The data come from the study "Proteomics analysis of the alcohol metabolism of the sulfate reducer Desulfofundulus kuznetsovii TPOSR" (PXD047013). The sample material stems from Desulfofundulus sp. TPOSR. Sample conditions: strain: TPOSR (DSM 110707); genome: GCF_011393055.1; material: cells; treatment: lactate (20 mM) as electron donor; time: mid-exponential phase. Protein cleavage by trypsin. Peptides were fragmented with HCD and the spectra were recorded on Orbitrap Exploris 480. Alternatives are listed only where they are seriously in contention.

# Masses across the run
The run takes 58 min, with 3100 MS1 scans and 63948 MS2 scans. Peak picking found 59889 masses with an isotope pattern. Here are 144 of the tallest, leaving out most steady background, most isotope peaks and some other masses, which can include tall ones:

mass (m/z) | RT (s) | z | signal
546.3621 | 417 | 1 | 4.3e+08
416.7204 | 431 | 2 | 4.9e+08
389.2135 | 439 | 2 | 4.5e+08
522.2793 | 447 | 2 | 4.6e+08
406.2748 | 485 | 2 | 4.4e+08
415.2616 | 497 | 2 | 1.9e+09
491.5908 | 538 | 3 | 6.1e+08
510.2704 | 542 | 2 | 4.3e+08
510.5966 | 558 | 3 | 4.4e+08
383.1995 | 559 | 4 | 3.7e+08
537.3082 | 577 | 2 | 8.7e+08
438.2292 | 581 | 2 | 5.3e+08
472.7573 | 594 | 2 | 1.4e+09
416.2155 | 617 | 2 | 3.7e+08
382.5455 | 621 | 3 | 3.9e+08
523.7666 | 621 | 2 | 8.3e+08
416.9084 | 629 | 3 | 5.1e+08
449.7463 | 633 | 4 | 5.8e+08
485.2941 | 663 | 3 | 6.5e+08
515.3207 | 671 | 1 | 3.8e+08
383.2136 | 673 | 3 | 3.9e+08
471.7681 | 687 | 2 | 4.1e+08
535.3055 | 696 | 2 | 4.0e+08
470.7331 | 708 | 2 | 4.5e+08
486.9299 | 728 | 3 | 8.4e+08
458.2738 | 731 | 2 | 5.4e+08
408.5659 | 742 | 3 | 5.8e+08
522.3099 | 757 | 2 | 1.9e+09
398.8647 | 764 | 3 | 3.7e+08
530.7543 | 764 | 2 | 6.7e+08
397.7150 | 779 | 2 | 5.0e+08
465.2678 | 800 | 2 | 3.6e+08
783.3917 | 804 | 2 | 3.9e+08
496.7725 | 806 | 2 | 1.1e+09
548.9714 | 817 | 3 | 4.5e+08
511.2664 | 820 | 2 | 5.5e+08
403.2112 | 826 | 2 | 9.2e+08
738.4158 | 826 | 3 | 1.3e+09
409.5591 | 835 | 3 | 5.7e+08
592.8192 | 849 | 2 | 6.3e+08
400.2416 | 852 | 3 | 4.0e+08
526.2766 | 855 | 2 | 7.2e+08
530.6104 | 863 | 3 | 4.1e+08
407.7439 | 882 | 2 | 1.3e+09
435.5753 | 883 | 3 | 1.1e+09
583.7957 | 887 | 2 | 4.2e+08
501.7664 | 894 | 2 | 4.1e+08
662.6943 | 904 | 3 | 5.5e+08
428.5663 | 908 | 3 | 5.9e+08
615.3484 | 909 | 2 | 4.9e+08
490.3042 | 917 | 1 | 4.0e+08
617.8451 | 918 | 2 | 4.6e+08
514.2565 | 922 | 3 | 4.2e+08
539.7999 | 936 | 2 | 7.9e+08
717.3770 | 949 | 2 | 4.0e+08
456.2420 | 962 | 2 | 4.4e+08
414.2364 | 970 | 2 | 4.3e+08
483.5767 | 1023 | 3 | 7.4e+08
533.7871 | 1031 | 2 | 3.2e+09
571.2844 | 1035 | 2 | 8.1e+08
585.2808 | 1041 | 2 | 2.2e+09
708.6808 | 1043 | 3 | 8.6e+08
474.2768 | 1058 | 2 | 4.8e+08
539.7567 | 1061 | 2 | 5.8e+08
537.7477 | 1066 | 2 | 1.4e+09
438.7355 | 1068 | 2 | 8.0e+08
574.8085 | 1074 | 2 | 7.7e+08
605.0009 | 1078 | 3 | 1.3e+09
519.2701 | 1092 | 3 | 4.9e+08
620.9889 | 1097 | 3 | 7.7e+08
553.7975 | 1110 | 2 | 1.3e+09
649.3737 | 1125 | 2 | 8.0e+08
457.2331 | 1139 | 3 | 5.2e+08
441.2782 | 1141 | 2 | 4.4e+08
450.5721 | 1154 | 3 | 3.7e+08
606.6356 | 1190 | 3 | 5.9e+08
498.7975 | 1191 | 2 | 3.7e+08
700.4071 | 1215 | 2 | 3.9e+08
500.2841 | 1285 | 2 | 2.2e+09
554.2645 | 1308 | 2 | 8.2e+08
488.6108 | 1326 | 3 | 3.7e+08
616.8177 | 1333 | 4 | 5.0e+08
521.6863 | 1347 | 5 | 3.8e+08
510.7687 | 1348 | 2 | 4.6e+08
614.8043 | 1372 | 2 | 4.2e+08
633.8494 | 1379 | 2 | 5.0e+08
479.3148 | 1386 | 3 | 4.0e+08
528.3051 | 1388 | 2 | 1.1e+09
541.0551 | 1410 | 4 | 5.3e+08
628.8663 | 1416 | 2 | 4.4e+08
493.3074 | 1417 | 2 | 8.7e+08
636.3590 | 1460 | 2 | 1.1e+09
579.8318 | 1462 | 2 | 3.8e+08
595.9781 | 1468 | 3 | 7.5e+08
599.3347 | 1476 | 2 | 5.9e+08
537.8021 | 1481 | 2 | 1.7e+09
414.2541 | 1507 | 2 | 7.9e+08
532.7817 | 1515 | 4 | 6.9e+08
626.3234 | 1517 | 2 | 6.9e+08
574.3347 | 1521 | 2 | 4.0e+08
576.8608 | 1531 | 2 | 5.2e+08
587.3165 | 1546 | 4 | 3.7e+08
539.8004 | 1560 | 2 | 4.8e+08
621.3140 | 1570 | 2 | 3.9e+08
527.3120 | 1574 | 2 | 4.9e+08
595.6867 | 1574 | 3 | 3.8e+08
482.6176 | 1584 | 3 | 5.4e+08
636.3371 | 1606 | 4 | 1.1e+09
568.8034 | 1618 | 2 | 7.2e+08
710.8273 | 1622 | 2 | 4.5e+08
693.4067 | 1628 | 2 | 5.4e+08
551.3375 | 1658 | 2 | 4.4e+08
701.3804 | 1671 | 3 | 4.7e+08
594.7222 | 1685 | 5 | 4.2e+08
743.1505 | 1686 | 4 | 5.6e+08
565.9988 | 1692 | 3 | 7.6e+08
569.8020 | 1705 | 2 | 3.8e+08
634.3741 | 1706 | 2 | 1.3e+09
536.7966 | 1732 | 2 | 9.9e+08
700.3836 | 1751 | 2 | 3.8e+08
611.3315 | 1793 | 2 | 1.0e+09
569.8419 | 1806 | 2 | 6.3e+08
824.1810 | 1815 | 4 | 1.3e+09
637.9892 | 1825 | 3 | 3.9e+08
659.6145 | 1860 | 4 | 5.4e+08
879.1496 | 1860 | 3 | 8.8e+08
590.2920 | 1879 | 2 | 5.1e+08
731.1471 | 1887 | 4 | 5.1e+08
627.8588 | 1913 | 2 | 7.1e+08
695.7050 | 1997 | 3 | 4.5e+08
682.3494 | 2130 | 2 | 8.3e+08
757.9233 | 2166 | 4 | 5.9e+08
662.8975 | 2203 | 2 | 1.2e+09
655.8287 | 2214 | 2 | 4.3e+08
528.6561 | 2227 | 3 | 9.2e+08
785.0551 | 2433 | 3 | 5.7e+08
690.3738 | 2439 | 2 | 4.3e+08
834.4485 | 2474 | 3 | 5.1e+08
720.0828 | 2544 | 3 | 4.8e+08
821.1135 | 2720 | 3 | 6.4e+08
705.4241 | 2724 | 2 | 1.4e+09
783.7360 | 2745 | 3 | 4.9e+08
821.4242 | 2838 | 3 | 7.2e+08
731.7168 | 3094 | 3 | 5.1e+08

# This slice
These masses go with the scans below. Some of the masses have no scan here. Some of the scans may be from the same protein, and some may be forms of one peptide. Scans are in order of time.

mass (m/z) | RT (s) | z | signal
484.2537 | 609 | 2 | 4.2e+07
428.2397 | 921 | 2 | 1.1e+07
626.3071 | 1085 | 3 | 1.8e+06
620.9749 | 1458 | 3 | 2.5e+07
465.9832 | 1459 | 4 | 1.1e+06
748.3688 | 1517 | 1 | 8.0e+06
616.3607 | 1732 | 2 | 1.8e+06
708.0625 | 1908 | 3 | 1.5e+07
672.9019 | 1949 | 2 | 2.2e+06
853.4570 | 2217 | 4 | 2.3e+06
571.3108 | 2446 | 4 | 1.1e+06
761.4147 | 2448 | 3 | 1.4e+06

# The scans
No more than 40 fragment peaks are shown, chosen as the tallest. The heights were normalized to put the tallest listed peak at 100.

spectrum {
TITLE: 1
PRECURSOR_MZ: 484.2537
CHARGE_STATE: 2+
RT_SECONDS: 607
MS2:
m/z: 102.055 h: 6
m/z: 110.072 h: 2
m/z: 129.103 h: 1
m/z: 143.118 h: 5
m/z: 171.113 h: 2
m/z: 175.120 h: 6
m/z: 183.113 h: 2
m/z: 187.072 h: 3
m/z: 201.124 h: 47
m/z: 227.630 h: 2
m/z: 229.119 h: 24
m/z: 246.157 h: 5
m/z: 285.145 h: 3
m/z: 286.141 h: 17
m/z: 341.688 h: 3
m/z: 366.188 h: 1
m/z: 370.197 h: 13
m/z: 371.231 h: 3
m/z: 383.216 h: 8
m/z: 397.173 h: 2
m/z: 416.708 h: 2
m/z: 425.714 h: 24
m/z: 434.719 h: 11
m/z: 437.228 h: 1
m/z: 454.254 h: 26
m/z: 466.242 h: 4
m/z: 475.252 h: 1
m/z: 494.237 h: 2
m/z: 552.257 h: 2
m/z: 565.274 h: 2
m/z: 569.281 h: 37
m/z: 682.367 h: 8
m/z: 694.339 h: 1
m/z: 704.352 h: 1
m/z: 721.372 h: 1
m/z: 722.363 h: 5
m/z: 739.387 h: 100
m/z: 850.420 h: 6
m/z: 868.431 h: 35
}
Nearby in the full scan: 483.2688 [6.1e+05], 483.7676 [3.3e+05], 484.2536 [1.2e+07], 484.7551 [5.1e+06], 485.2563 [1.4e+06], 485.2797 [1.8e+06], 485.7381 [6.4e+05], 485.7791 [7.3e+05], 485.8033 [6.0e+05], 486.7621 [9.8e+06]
Best hit: VEGLDAHAR
Estimated confidence: 0.99
Source protein: Histidinol dehydrogenase (hisD, A0A1M6IUS5, Desulfofundulus thermosubterraneus)
Fragment assignments: 175.120: y1 +R, 246.157: y2 +A, 383.216: y3 +H, 454.254: y4 +A, 227.630: y4(2+), 569.281: y5 +D, 285.145: y5(2+), 682.367: y6 +L, 341.688: y6(2+), 739.387: y7 +G, 370.197: y7(2+), 868.431: y8 +E, 434.719: y8(2+), 229.119: b2 +VE, 286.141: b3 +G, 366.188: y3-NH3, 437.228: y4-NH3, 552.257: y5-NH3, 721.372: y7-H2O, 722.363: y7-NH3, 850.420: y8-H2O, 425.714: y8-H2O(2+), 201.124: a2, 475.252: p-H2O(2+), 143.118: internal GL-CO, 171.113: internal GL, 187.072: internal EG, 102.055: imm. E, 110.072: imm. H

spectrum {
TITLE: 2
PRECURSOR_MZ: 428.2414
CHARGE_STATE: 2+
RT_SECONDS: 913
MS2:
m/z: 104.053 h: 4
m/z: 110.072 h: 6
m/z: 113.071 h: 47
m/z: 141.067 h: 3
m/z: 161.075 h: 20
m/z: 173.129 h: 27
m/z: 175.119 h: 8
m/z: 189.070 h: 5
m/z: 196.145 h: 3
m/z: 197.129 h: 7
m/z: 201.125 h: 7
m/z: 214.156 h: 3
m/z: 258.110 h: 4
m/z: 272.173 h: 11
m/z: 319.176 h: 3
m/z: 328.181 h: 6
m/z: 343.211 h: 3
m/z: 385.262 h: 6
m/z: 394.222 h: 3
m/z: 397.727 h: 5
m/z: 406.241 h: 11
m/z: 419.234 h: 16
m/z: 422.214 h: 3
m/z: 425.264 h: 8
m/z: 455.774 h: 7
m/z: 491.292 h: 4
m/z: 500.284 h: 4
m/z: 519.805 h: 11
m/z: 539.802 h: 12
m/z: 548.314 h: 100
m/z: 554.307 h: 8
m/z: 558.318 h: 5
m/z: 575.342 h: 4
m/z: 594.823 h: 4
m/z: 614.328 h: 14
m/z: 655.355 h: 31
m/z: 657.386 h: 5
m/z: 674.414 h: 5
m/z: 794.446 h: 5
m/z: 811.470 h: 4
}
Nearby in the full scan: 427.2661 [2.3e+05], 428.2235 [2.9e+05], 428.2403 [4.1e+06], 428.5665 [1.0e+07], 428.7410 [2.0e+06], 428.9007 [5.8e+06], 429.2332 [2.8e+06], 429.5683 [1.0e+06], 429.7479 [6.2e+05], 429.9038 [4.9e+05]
Best hit: QLNDLPR
Estimated confidence: 0.90
Source protein: Histidinol dehydrogenase (hisD, A0A1M6IUS5, Desulfofundulus thermosubterraneus)
Fragment assignments: 175.119: y1 +R, 272.173: y2 +P, 500.284: y4 +DL, 614.328: y5 +N, 214.156: a2, 419.234: p-H2O(2+)

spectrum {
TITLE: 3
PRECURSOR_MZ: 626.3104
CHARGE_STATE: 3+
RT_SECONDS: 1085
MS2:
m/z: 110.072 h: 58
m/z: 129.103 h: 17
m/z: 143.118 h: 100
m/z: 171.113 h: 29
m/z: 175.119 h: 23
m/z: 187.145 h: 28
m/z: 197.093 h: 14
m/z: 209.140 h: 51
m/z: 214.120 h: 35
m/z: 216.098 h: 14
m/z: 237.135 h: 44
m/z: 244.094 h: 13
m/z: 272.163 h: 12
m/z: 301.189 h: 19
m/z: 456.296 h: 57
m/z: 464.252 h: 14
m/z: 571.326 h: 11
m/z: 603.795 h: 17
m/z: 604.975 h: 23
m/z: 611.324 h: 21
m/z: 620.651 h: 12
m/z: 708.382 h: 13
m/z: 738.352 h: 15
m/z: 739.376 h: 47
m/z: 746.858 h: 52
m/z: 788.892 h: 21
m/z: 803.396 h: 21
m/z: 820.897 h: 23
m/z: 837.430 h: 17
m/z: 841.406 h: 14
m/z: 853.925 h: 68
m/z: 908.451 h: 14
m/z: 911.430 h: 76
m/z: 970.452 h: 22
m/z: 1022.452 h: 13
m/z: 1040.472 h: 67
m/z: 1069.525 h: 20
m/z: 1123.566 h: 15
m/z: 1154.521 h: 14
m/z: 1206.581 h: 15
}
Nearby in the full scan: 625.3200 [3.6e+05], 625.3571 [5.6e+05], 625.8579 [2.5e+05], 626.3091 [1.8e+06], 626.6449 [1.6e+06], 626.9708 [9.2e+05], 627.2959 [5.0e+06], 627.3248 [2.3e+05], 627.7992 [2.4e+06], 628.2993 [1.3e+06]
Best hit: HVAADM(ox)LSQAEHDPLAR
Estimated confidence: 0.90
Source protein: Histidinol dehydrogenase (hisD, A0A1M6IUS5, Desulfofundulus thermosubterraneus)
Fragment assignments: 175.119: y1 +R, 456.296: y4 +PLA, 571.326: y5 +D, 708.382: y6 +H, 837.430: y7 +E, 908.451: y8 +A, 1123.566: y10 +SQ, 820.897: y15(2+), 237.135: b2 +HV, 841.406: b8, 1040.472: b10 +QA, 788.892: y15-CH4SO(2+), 1022.452: b10-H2O, 209.140: a2, 604.975: p-CH4SO(3+), 110.072: imm. H
Probable second peptide in the scan: VNEGDGAFYGPK (2+), giving 214.120: b2, 301.189: y3, 464.252: y4, 611.324: y5, 739.376: y7, 911.430: y9, 1154.521: y11

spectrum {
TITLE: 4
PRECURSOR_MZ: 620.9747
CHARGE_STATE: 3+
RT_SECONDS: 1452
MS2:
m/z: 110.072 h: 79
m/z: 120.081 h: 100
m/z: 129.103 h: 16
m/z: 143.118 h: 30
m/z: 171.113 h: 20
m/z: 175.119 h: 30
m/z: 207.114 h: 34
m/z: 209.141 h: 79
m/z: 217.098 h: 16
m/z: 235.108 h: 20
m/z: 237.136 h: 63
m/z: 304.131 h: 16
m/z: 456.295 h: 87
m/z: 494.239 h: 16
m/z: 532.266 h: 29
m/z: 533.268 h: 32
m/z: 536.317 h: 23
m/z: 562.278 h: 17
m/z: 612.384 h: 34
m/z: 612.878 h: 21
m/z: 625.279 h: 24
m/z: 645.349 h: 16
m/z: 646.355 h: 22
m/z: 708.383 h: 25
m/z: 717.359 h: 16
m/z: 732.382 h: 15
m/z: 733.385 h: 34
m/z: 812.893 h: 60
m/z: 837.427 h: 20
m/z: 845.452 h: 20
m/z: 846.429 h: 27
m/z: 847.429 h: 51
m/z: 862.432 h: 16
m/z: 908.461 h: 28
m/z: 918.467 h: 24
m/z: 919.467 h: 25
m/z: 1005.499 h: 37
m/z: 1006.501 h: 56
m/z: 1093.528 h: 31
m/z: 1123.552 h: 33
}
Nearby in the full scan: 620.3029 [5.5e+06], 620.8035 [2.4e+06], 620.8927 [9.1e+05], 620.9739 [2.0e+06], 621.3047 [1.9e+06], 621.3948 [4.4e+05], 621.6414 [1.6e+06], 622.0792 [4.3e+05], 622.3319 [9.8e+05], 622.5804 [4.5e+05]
Against scan 3, the neutral mass is about 16.01 Da lighter. The peaks in common include that scan's b2, y1, y4, y6, y7, y8 and y10. Moved by the same mass, divided by the ion's charge: that scan's y15(2+) to 812.893.
Best hit: HVAADMLSQAEHDPLAR
Estimated confidence: 0.99
Source protein: Histidinol dehydrogenase (hisD, A0A1M6IUS5, Desulfofundulus thermosubterraneus)
Fragment assignments: 175.119: y1 +R, 456.295: y4 +PLA, 708.383: y6 +HD, 837.427: y7 +E, 908.461: y8 +A, 1123.552: y10 +SQ, 562.278: y10(2+), 812.893: y15(2+), 862.432: y16(2+) +V, 237.136: b2 +HV, 494.239: b5 +AAD, 625.279: b6 +M, 209.141: a2, 143.118: internal VA-CO, 171.113: internal VA, 110.072: imm. H

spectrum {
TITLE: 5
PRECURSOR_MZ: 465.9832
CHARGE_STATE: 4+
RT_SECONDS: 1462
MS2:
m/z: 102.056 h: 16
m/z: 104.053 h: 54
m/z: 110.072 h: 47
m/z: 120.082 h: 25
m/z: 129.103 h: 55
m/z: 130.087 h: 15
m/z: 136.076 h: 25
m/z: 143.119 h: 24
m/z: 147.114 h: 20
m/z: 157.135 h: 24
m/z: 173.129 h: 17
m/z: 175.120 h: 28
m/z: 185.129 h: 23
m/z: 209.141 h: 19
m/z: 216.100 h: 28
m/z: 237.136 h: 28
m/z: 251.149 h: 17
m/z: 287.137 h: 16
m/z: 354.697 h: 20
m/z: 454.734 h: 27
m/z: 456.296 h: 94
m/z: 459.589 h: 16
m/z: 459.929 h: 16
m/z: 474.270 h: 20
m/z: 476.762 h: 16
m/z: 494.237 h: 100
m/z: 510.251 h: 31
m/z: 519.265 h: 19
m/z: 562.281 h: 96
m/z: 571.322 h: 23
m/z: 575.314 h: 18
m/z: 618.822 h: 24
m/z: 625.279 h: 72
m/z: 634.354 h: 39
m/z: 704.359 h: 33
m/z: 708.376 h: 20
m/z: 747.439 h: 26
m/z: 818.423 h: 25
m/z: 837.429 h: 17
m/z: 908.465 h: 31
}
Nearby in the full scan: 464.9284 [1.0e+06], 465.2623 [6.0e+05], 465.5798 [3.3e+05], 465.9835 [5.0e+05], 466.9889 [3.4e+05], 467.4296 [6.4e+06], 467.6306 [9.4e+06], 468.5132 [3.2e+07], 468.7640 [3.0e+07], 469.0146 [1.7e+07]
The same neutral mass as scan 4, at another charge and at about the same time. Shared peaks include scan 4's b5, b6, y1, y4, y6, y7, y8 and y10(2+).
Best hit: HVAADMLSQAEHDPLAR
Estimated confidence: 0.99
Source protein: Histidinol dehydrogenase (hisD, A0A1M6IUS5, Desulfofundulus thermosubterraneus)
Fragment assignments: 175.120: y1 +R, 456.296: y4 +PLA, 571.322: y5 +D, 708.376: y6 +H, 354.697: y6(2+), 837.429: y7 +E, 908.465: y8 +A, 454.734: y8(2+), 562.281: y10(2+) +SQ, 618.822: y11(2+) +L, 237.136: b2 +HV, 494.237: b5 +AAD, 625.279: b6 +M, 510.251: y9-NH3(2+), 209.141: a2, 157.135: internal LA-CO, 185.129: internal LA, 216.100: internal SQ, 287.137: internal SQA, 102.056: imm. E, 104.053: imm. M, 110.072: imm. H

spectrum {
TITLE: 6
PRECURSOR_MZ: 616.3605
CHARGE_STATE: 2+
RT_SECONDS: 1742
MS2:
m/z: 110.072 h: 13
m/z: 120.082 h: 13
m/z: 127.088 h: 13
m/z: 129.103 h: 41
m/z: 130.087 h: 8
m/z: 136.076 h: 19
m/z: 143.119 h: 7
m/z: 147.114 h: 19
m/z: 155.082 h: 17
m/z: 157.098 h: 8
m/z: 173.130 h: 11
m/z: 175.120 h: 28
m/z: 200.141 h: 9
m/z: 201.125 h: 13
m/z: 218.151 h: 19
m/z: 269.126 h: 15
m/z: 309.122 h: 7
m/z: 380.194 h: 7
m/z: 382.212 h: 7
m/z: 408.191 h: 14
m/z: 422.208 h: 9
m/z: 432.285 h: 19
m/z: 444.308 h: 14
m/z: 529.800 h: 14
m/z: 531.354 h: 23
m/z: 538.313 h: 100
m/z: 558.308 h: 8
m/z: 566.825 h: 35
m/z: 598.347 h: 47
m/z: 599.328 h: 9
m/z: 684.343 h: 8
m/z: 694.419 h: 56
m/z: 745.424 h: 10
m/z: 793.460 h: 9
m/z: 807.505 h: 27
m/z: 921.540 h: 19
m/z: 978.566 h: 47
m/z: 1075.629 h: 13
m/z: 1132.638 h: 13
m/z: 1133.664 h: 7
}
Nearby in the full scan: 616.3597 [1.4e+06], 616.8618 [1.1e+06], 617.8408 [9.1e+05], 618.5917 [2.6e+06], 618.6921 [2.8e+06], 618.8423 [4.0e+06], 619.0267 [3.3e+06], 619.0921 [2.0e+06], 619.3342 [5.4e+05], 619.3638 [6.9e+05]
Best hit: VGPGNLYVTLAK
Estimated confidence: 0.99
Source protein: Histidinol dehydrogenase (hisD, A0A1M6IUS5, Desulfofundulus thermosubterraneus)
Fragment assignments: 147.114: y1 +K, 218.151: y2 +A, 432.285: y4 +TL, 531.354: y5 +V, 694.419: y6 +Y, 807.505: y7 +L, 921.540: y8 +N, 978.566: y9 +G, 1075.629: y10 +P, 538.313: y10(2+), 1132.638: y11 +G, 566.825: y11(2+), 157.098: b2 +VG, 130.087: y1-NH3, 200.141: y2-H2O, 201.125: y2-NH3, 529.800: y10-NH3(2+), 558.308: y11-NH3(2+), 408.191: b5-NH3, 684.343: b7-NH3, 129.103: a2, 127.088: internal GP-CO, 155.082: internal GP, 269.126: internal PGN, 382.212: internal PGNL, 136.076: imm. Y

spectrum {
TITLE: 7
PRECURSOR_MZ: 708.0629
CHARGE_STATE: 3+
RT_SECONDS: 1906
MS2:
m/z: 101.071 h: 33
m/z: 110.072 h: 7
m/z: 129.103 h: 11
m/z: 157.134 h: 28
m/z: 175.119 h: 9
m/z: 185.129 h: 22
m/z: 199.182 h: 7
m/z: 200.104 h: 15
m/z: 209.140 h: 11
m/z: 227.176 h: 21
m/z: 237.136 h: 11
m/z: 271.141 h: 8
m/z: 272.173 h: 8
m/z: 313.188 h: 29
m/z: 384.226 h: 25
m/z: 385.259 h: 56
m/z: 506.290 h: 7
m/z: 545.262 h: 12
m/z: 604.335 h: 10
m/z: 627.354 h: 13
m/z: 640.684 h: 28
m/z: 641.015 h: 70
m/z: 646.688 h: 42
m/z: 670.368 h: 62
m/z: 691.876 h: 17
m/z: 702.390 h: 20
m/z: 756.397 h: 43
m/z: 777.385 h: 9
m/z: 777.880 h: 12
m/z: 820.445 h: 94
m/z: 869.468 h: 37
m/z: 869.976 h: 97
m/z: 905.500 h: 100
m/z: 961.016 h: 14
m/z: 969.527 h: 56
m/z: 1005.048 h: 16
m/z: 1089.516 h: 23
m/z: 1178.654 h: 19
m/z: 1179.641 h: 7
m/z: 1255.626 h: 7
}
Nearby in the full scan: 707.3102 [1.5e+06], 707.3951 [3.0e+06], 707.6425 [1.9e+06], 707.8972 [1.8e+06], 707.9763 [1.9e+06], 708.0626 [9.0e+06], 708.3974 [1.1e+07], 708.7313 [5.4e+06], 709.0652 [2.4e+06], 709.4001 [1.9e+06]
Best hit: LAQAVKEELERQLNDLPR
Estimated confidence: 0.99
Source protein: Histidinol dehydrogenase (hisD, A0A1M6IUS5, Desulfofundulus thermosubterraneus)
Fragment assignments: 175.119: y1 +R, 272.173: y2 +P, 385.259: y3 +L, 506.290: y8(2+), 627.354: y10(2+) +LE, 691.876: y11(2+) +E, 756.397: y12(2+) +E, 820.445: y13(2+) +K, 869.976: y14(2+) +V, 905.500: y15(2+) +A, 969.527: y16(2+) +Q, 646.688: y16(3+), 1005.048: y17(2+) +A, 670.368: y17(3+), 185.129: b2 +LA, 313.188: b3 +Q, 384.226: b4 +A, 869.468: b8, 961.016: y16-NH3(2+), 157.134: a2, 702.390: p-NH3(3+), 200.104: internal AQ, 271.141: internal AQA, 101.071: imm. Q

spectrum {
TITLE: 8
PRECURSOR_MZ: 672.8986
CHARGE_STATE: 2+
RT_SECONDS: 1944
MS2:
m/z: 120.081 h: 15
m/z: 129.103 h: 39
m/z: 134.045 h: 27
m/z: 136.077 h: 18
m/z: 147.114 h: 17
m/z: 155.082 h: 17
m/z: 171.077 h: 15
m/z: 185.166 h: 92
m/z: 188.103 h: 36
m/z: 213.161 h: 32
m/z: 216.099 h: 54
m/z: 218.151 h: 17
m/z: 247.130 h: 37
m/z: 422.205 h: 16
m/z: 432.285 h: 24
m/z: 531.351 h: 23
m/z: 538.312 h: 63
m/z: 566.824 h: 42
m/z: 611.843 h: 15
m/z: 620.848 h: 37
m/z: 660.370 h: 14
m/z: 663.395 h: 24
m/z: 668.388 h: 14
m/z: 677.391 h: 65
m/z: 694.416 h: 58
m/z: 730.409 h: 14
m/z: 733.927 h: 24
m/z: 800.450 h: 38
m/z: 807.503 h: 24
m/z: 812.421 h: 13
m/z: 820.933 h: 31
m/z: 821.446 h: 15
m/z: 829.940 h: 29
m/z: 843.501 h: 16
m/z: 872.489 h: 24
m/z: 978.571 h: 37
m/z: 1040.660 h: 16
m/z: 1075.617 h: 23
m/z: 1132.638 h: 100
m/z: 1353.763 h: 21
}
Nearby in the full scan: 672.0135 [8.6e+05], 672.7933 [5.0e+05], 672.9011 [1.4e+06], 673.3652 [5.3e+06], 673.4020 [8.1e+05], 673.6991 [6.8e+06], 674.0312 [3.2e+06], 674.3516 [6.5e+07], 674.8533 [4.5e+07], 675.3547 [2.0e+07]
Against scan 6, the neutral mass is about 113.08 Da heavier. Shared peaks include scan 6's y5, y6, y7, y9, y10, y10(2+), y11 and y11(2+).
Best hit: IVGPGNLYVTLAK
Estimated confidence: 0.99
Source protein: Histidinol dehydrogenase (hisD, A0A1M6IUS5, Desulfofundulus thermosubterraneus)
Fragment assignments: 147.114: y1 +K, 218.151: y2 +A, 432.285: y4 +TL, 531.351: y5 +V, 694.416: y6 +Y, 807.503: y7 +L, 978.571: y9 +GN, 1075.617: y10 +P, 538.312: y10(2+), 1132.638: y11 +G, 566.824: y11(2+), 213.161: b2 +IV, 129.103: y1-H2O, 677.391: y6-NH3, 185.166: a2, 155.082: internal GP, 136.077: imm. Y

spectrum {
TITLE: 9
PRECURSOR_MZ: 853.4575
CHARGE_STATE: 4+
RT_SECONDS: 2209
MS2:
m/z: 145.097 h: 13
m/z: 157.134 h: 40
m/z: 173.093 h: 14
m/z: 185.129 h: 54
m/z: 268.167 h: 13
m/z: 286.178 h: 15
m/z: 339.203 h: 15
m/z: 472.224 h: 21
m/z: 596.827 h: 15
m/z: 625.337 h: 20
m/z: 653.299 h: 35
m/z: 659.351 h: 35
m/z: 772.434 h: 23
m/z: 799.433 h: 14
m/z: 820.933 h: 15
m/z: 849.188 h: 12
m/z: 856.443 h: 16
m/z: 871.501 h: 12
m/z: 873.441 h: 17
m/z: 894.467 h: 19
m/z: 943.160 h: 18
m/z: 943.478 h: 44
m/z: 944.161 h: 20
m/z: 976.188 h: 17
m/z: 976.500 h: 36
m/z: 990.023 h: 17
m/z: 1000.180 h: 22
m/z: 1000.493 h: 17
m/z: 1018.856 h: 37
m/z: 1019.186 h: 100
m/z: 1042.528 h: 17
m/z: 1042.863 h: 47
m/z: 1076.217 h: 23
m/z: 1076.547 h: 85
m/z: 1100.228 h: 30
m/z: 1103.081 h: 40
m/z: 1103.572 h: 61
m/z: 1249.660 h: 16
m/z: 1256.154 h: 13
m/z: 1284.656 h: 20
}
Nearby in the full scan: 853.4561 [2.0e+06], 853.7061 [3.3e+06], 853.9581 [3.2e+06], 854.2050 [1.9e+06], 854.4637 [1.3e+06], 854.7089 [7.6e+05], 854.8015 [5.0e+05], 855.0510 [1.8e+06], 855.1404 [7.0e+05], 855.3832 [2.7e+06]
Best hit: ITAAGAVFLGPHAPEPLGDYLAGPSHVLPTGGTAR
Estimated confidence: 0.90
Source protein: Histidinol dehydrogenase (hisD, A0A1M6IUS5, Desulfofundulus thermosubterraneus)
Fragment assignments: 659.351: y7, 772.434: y8 +L, 871.501: y9 +V, 596.827: y12(2+) +PSH, 1249.660: y13 +G, 625.337: y13(2+), 856.443: y17(2+), 990.023: y20(2+) +PLG, 1103.081: y22(2+) +PE, 943.160: y28(3+), 976.188: y29(3+) +V, 1018.856: y31(3+) +GA, 1042.528: y32(3+) +A, 286.178: b3 +ITA, 268.167: b3-H2O, 339.203: b4-H2O, 849.188: p-NH3(4+), 1019.186: y31(3+) M+1, 1042.863: y32(3+) M+1

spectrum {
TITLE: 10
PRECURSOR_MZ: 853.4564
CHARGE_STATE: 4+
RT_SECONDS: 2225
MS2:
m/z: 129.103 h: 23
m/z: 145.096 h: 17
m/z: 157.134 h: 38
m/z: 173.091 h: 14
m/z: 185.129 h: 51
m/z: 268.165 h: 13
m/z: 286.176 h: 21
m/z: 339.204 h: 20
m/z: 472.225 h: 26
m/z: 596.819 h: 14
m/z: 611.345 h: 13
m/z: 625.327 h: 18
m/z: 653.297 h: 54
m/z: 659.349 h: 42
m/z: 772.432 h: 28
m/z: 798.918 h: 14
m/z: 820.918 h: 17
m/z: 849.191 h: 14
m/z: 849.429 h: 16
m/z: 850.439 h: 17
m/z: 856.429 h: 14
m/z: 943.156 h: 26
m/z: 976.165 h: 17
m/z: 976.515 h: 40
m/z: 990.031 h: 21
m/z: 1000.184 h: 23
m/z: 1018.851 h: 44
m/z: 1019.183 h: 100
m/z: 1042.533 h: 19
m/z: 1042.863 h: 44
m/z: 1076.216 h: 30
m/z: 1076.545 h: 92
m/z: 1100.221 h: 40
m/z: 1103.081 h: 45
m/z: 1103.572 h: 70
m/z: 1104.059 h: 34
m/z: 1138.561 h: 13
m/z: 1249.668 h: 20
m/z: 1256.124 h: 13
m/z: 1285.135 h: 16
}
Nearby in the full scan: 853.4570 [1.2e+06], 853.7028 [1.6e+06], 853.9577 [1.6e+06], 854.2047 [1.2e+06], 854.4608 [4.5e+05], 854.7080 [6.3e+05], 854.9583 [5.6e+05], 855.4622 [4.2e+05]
The same precursor as scan 9 and at about the same time. The peaks in common include that scan's y13, y13(2+), y17(2+), y20(2+), y22(2+), y28(3+), y31(3+) and y32(3+).
Best hit: ITAAGAVFLGPHAPEPLGDYLAGPSHVLPTGGTAR
Estimated confidence: 0.90
Source protein: Histidinol dehydrogenase (hisD, A0A1M6IUS5, Desulfofundulus thermosubterraneus)
Fragment assignments: 659.349: y7, 772.432: y8 +L, 596.819: y12(2+), 1249.668: y13 +G, 625.327: y13(2+), 798.918: y16(2+) +YLA, 856.429: y17(2+) +D, 990.031: y20(2+) +PLG, 1103.081: y22(2+) +PE, 1138.561: y23(2+) +A, 943.156: y28(3+), 976.165: y29(3+) +V, 1018.851: y31(3+) +GA, 1042.533: y32(3+) +A, 286.176: b3 +ITA, 268.165: b3-H2O, 339.204: b4-H2O, 849.191: p-NH3(4+), 1019.183: y31(3+) M+1, 1042.863: y32(3+) M+1

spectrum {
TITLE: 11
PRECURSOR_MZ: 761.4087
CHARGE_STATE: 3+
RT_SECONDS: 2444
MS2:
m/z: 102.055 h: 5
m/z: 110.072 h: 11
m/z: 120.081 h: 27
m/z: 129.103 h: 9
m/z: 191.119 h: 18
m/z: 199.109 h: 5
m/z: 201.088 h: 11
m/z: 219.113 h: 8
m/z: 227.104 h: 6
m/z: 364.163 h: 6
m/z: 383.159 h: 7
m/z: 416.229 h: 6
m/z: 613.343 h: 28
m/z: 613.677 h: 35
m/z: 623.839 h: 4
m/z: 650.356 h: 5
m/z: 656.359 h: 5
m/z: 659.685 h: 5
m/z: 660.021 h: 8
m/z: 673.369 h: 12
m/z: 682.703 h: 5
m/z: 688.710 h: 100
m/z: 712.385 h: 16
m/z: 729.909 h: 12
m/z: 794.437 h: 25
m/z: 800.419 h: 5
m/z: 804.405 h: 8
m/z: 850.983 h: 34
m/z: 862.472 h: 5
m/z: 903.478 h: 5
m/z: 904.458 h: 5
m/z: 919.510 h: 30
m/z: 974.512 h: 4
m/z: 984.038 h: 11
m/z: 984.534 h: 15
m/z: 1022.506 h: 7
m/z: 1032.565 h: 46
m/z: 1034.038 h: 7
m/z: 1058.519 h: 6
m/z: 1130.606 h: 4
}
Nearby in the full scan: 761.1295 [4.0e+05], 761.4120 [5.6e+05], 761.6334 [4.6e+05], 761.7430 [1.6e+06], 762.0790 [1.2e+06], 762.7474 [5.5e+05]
Best hit: unknown

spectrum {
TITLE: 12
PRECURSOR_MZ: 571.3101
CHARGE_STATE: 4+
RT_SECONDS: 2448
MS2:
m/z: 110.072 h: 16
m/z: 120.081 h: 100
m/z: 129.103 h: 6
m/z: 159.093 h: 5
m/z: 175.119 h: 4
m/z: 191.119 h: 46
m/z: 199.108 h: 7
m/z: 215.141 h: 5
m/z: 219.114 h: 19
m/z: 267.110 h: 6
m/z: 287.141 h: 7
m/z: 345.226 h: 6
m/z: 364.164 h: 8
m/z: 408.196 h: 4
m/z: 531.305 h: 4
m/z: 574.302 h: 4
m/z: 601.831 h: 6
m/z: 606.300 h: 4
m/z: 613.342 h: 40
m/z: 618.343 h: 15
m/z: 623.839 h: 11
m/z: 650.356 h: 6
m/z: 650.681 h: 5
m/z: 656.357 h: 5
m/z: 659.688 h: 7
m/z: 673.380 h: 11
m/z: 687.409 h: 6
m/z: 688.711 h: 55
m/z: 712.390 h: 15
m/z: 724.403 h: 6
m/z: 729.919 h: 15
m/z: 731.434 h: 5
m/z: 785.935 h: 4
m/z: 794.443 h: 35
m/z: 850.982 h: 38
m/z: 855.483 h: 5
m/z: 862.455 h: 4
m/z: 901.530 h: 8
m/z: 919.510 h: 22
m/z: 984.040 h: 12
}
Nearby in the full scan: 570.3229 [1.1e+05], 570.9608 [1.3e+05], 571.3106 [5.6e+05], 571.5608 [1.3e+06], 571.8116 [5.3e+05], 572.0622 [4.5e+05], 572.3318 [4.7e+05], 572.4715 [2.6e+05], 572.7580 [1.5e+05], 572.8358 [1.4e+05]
Best hit: FAPEHLELVVRD(me)PFSWLGR
Estimated confidence: 0.60
Other candidates: FAPEHLELVVR(me)DPFSWLGR, probability 0.25
Source protein: Histidinol dehydrogenase (hisD, A0A1M6IUS5, Desulfofundulus thermosubterraneus)
Fragment assignments (first sequence): 175.119: y1 +R, 345.226: y3 +LG, 531.305: y4 +W, 618.343: y5 +S, 862.455: y7 +PF, 574.302: y9(2+) +RD(me), 623.839: y10(2+) +V, 673.380: y11(2+) +V, 729.919: y12(2+) +L, 794.443: y13(2+) +E, 850.982: y14(2+) +L, 919.510: y15(2+) +H, 613.342: y15(3+), 984.040: y16(2+) +E, 656.357: y16(3+), 688.711: y17(3+) +P, 712.390: y18(3+) +A, 219.114: b2 +FA, 785.935: y13-NH3(2+), 191.119: a2, 267.110: internal EH, 364.164: internal PEH, 110.072: imm. H, 120.081: imm. F, 159.093: imm. W

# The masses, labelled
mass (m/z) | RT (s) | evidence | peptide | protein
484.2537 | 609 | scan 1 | VEGLDAHAR | hisD
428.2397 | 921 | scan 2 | QLNDLPR | hisD
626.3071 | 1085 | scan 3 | HVAADM(ox)LSQAEHDPLAR | hisD
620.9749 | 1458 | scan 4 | HVAADMLSQAEHDPLAR | hisD
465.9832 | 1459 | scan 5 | HVAADMLSQAEHDPLAR | hisD
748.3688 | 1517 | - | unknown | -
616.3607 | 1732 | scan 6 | VGPGNLYVTLAK | hisD
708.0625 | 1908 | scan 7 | LAQAVKEELERQLNDLPR | hisD
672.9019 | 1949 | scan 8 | IVGPGNLYVTLAK | hisD
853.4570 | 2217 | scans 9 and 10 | ITAAGAVFLGPHAPEPLGDYLAGPSHVLPTGGTAR | hisD
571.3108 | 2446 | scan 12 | FAPEHLELVVRD(me)PFSWLGR (site uncertain) | hisD
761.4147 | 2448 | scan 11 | unknown | -

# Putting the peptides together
- Scans 1, 2, 3, 4, 5, 6, 7, 8, 9, 10 and 12: 8 peptides of Histidinol dehydrogenase (hisD, A0A1M6IUS5, Desulfofundulus thermosubterraneus). These scans cover residues 206-218, 248-264, 274-291, 321-374 and 411-419 of its 435 residues.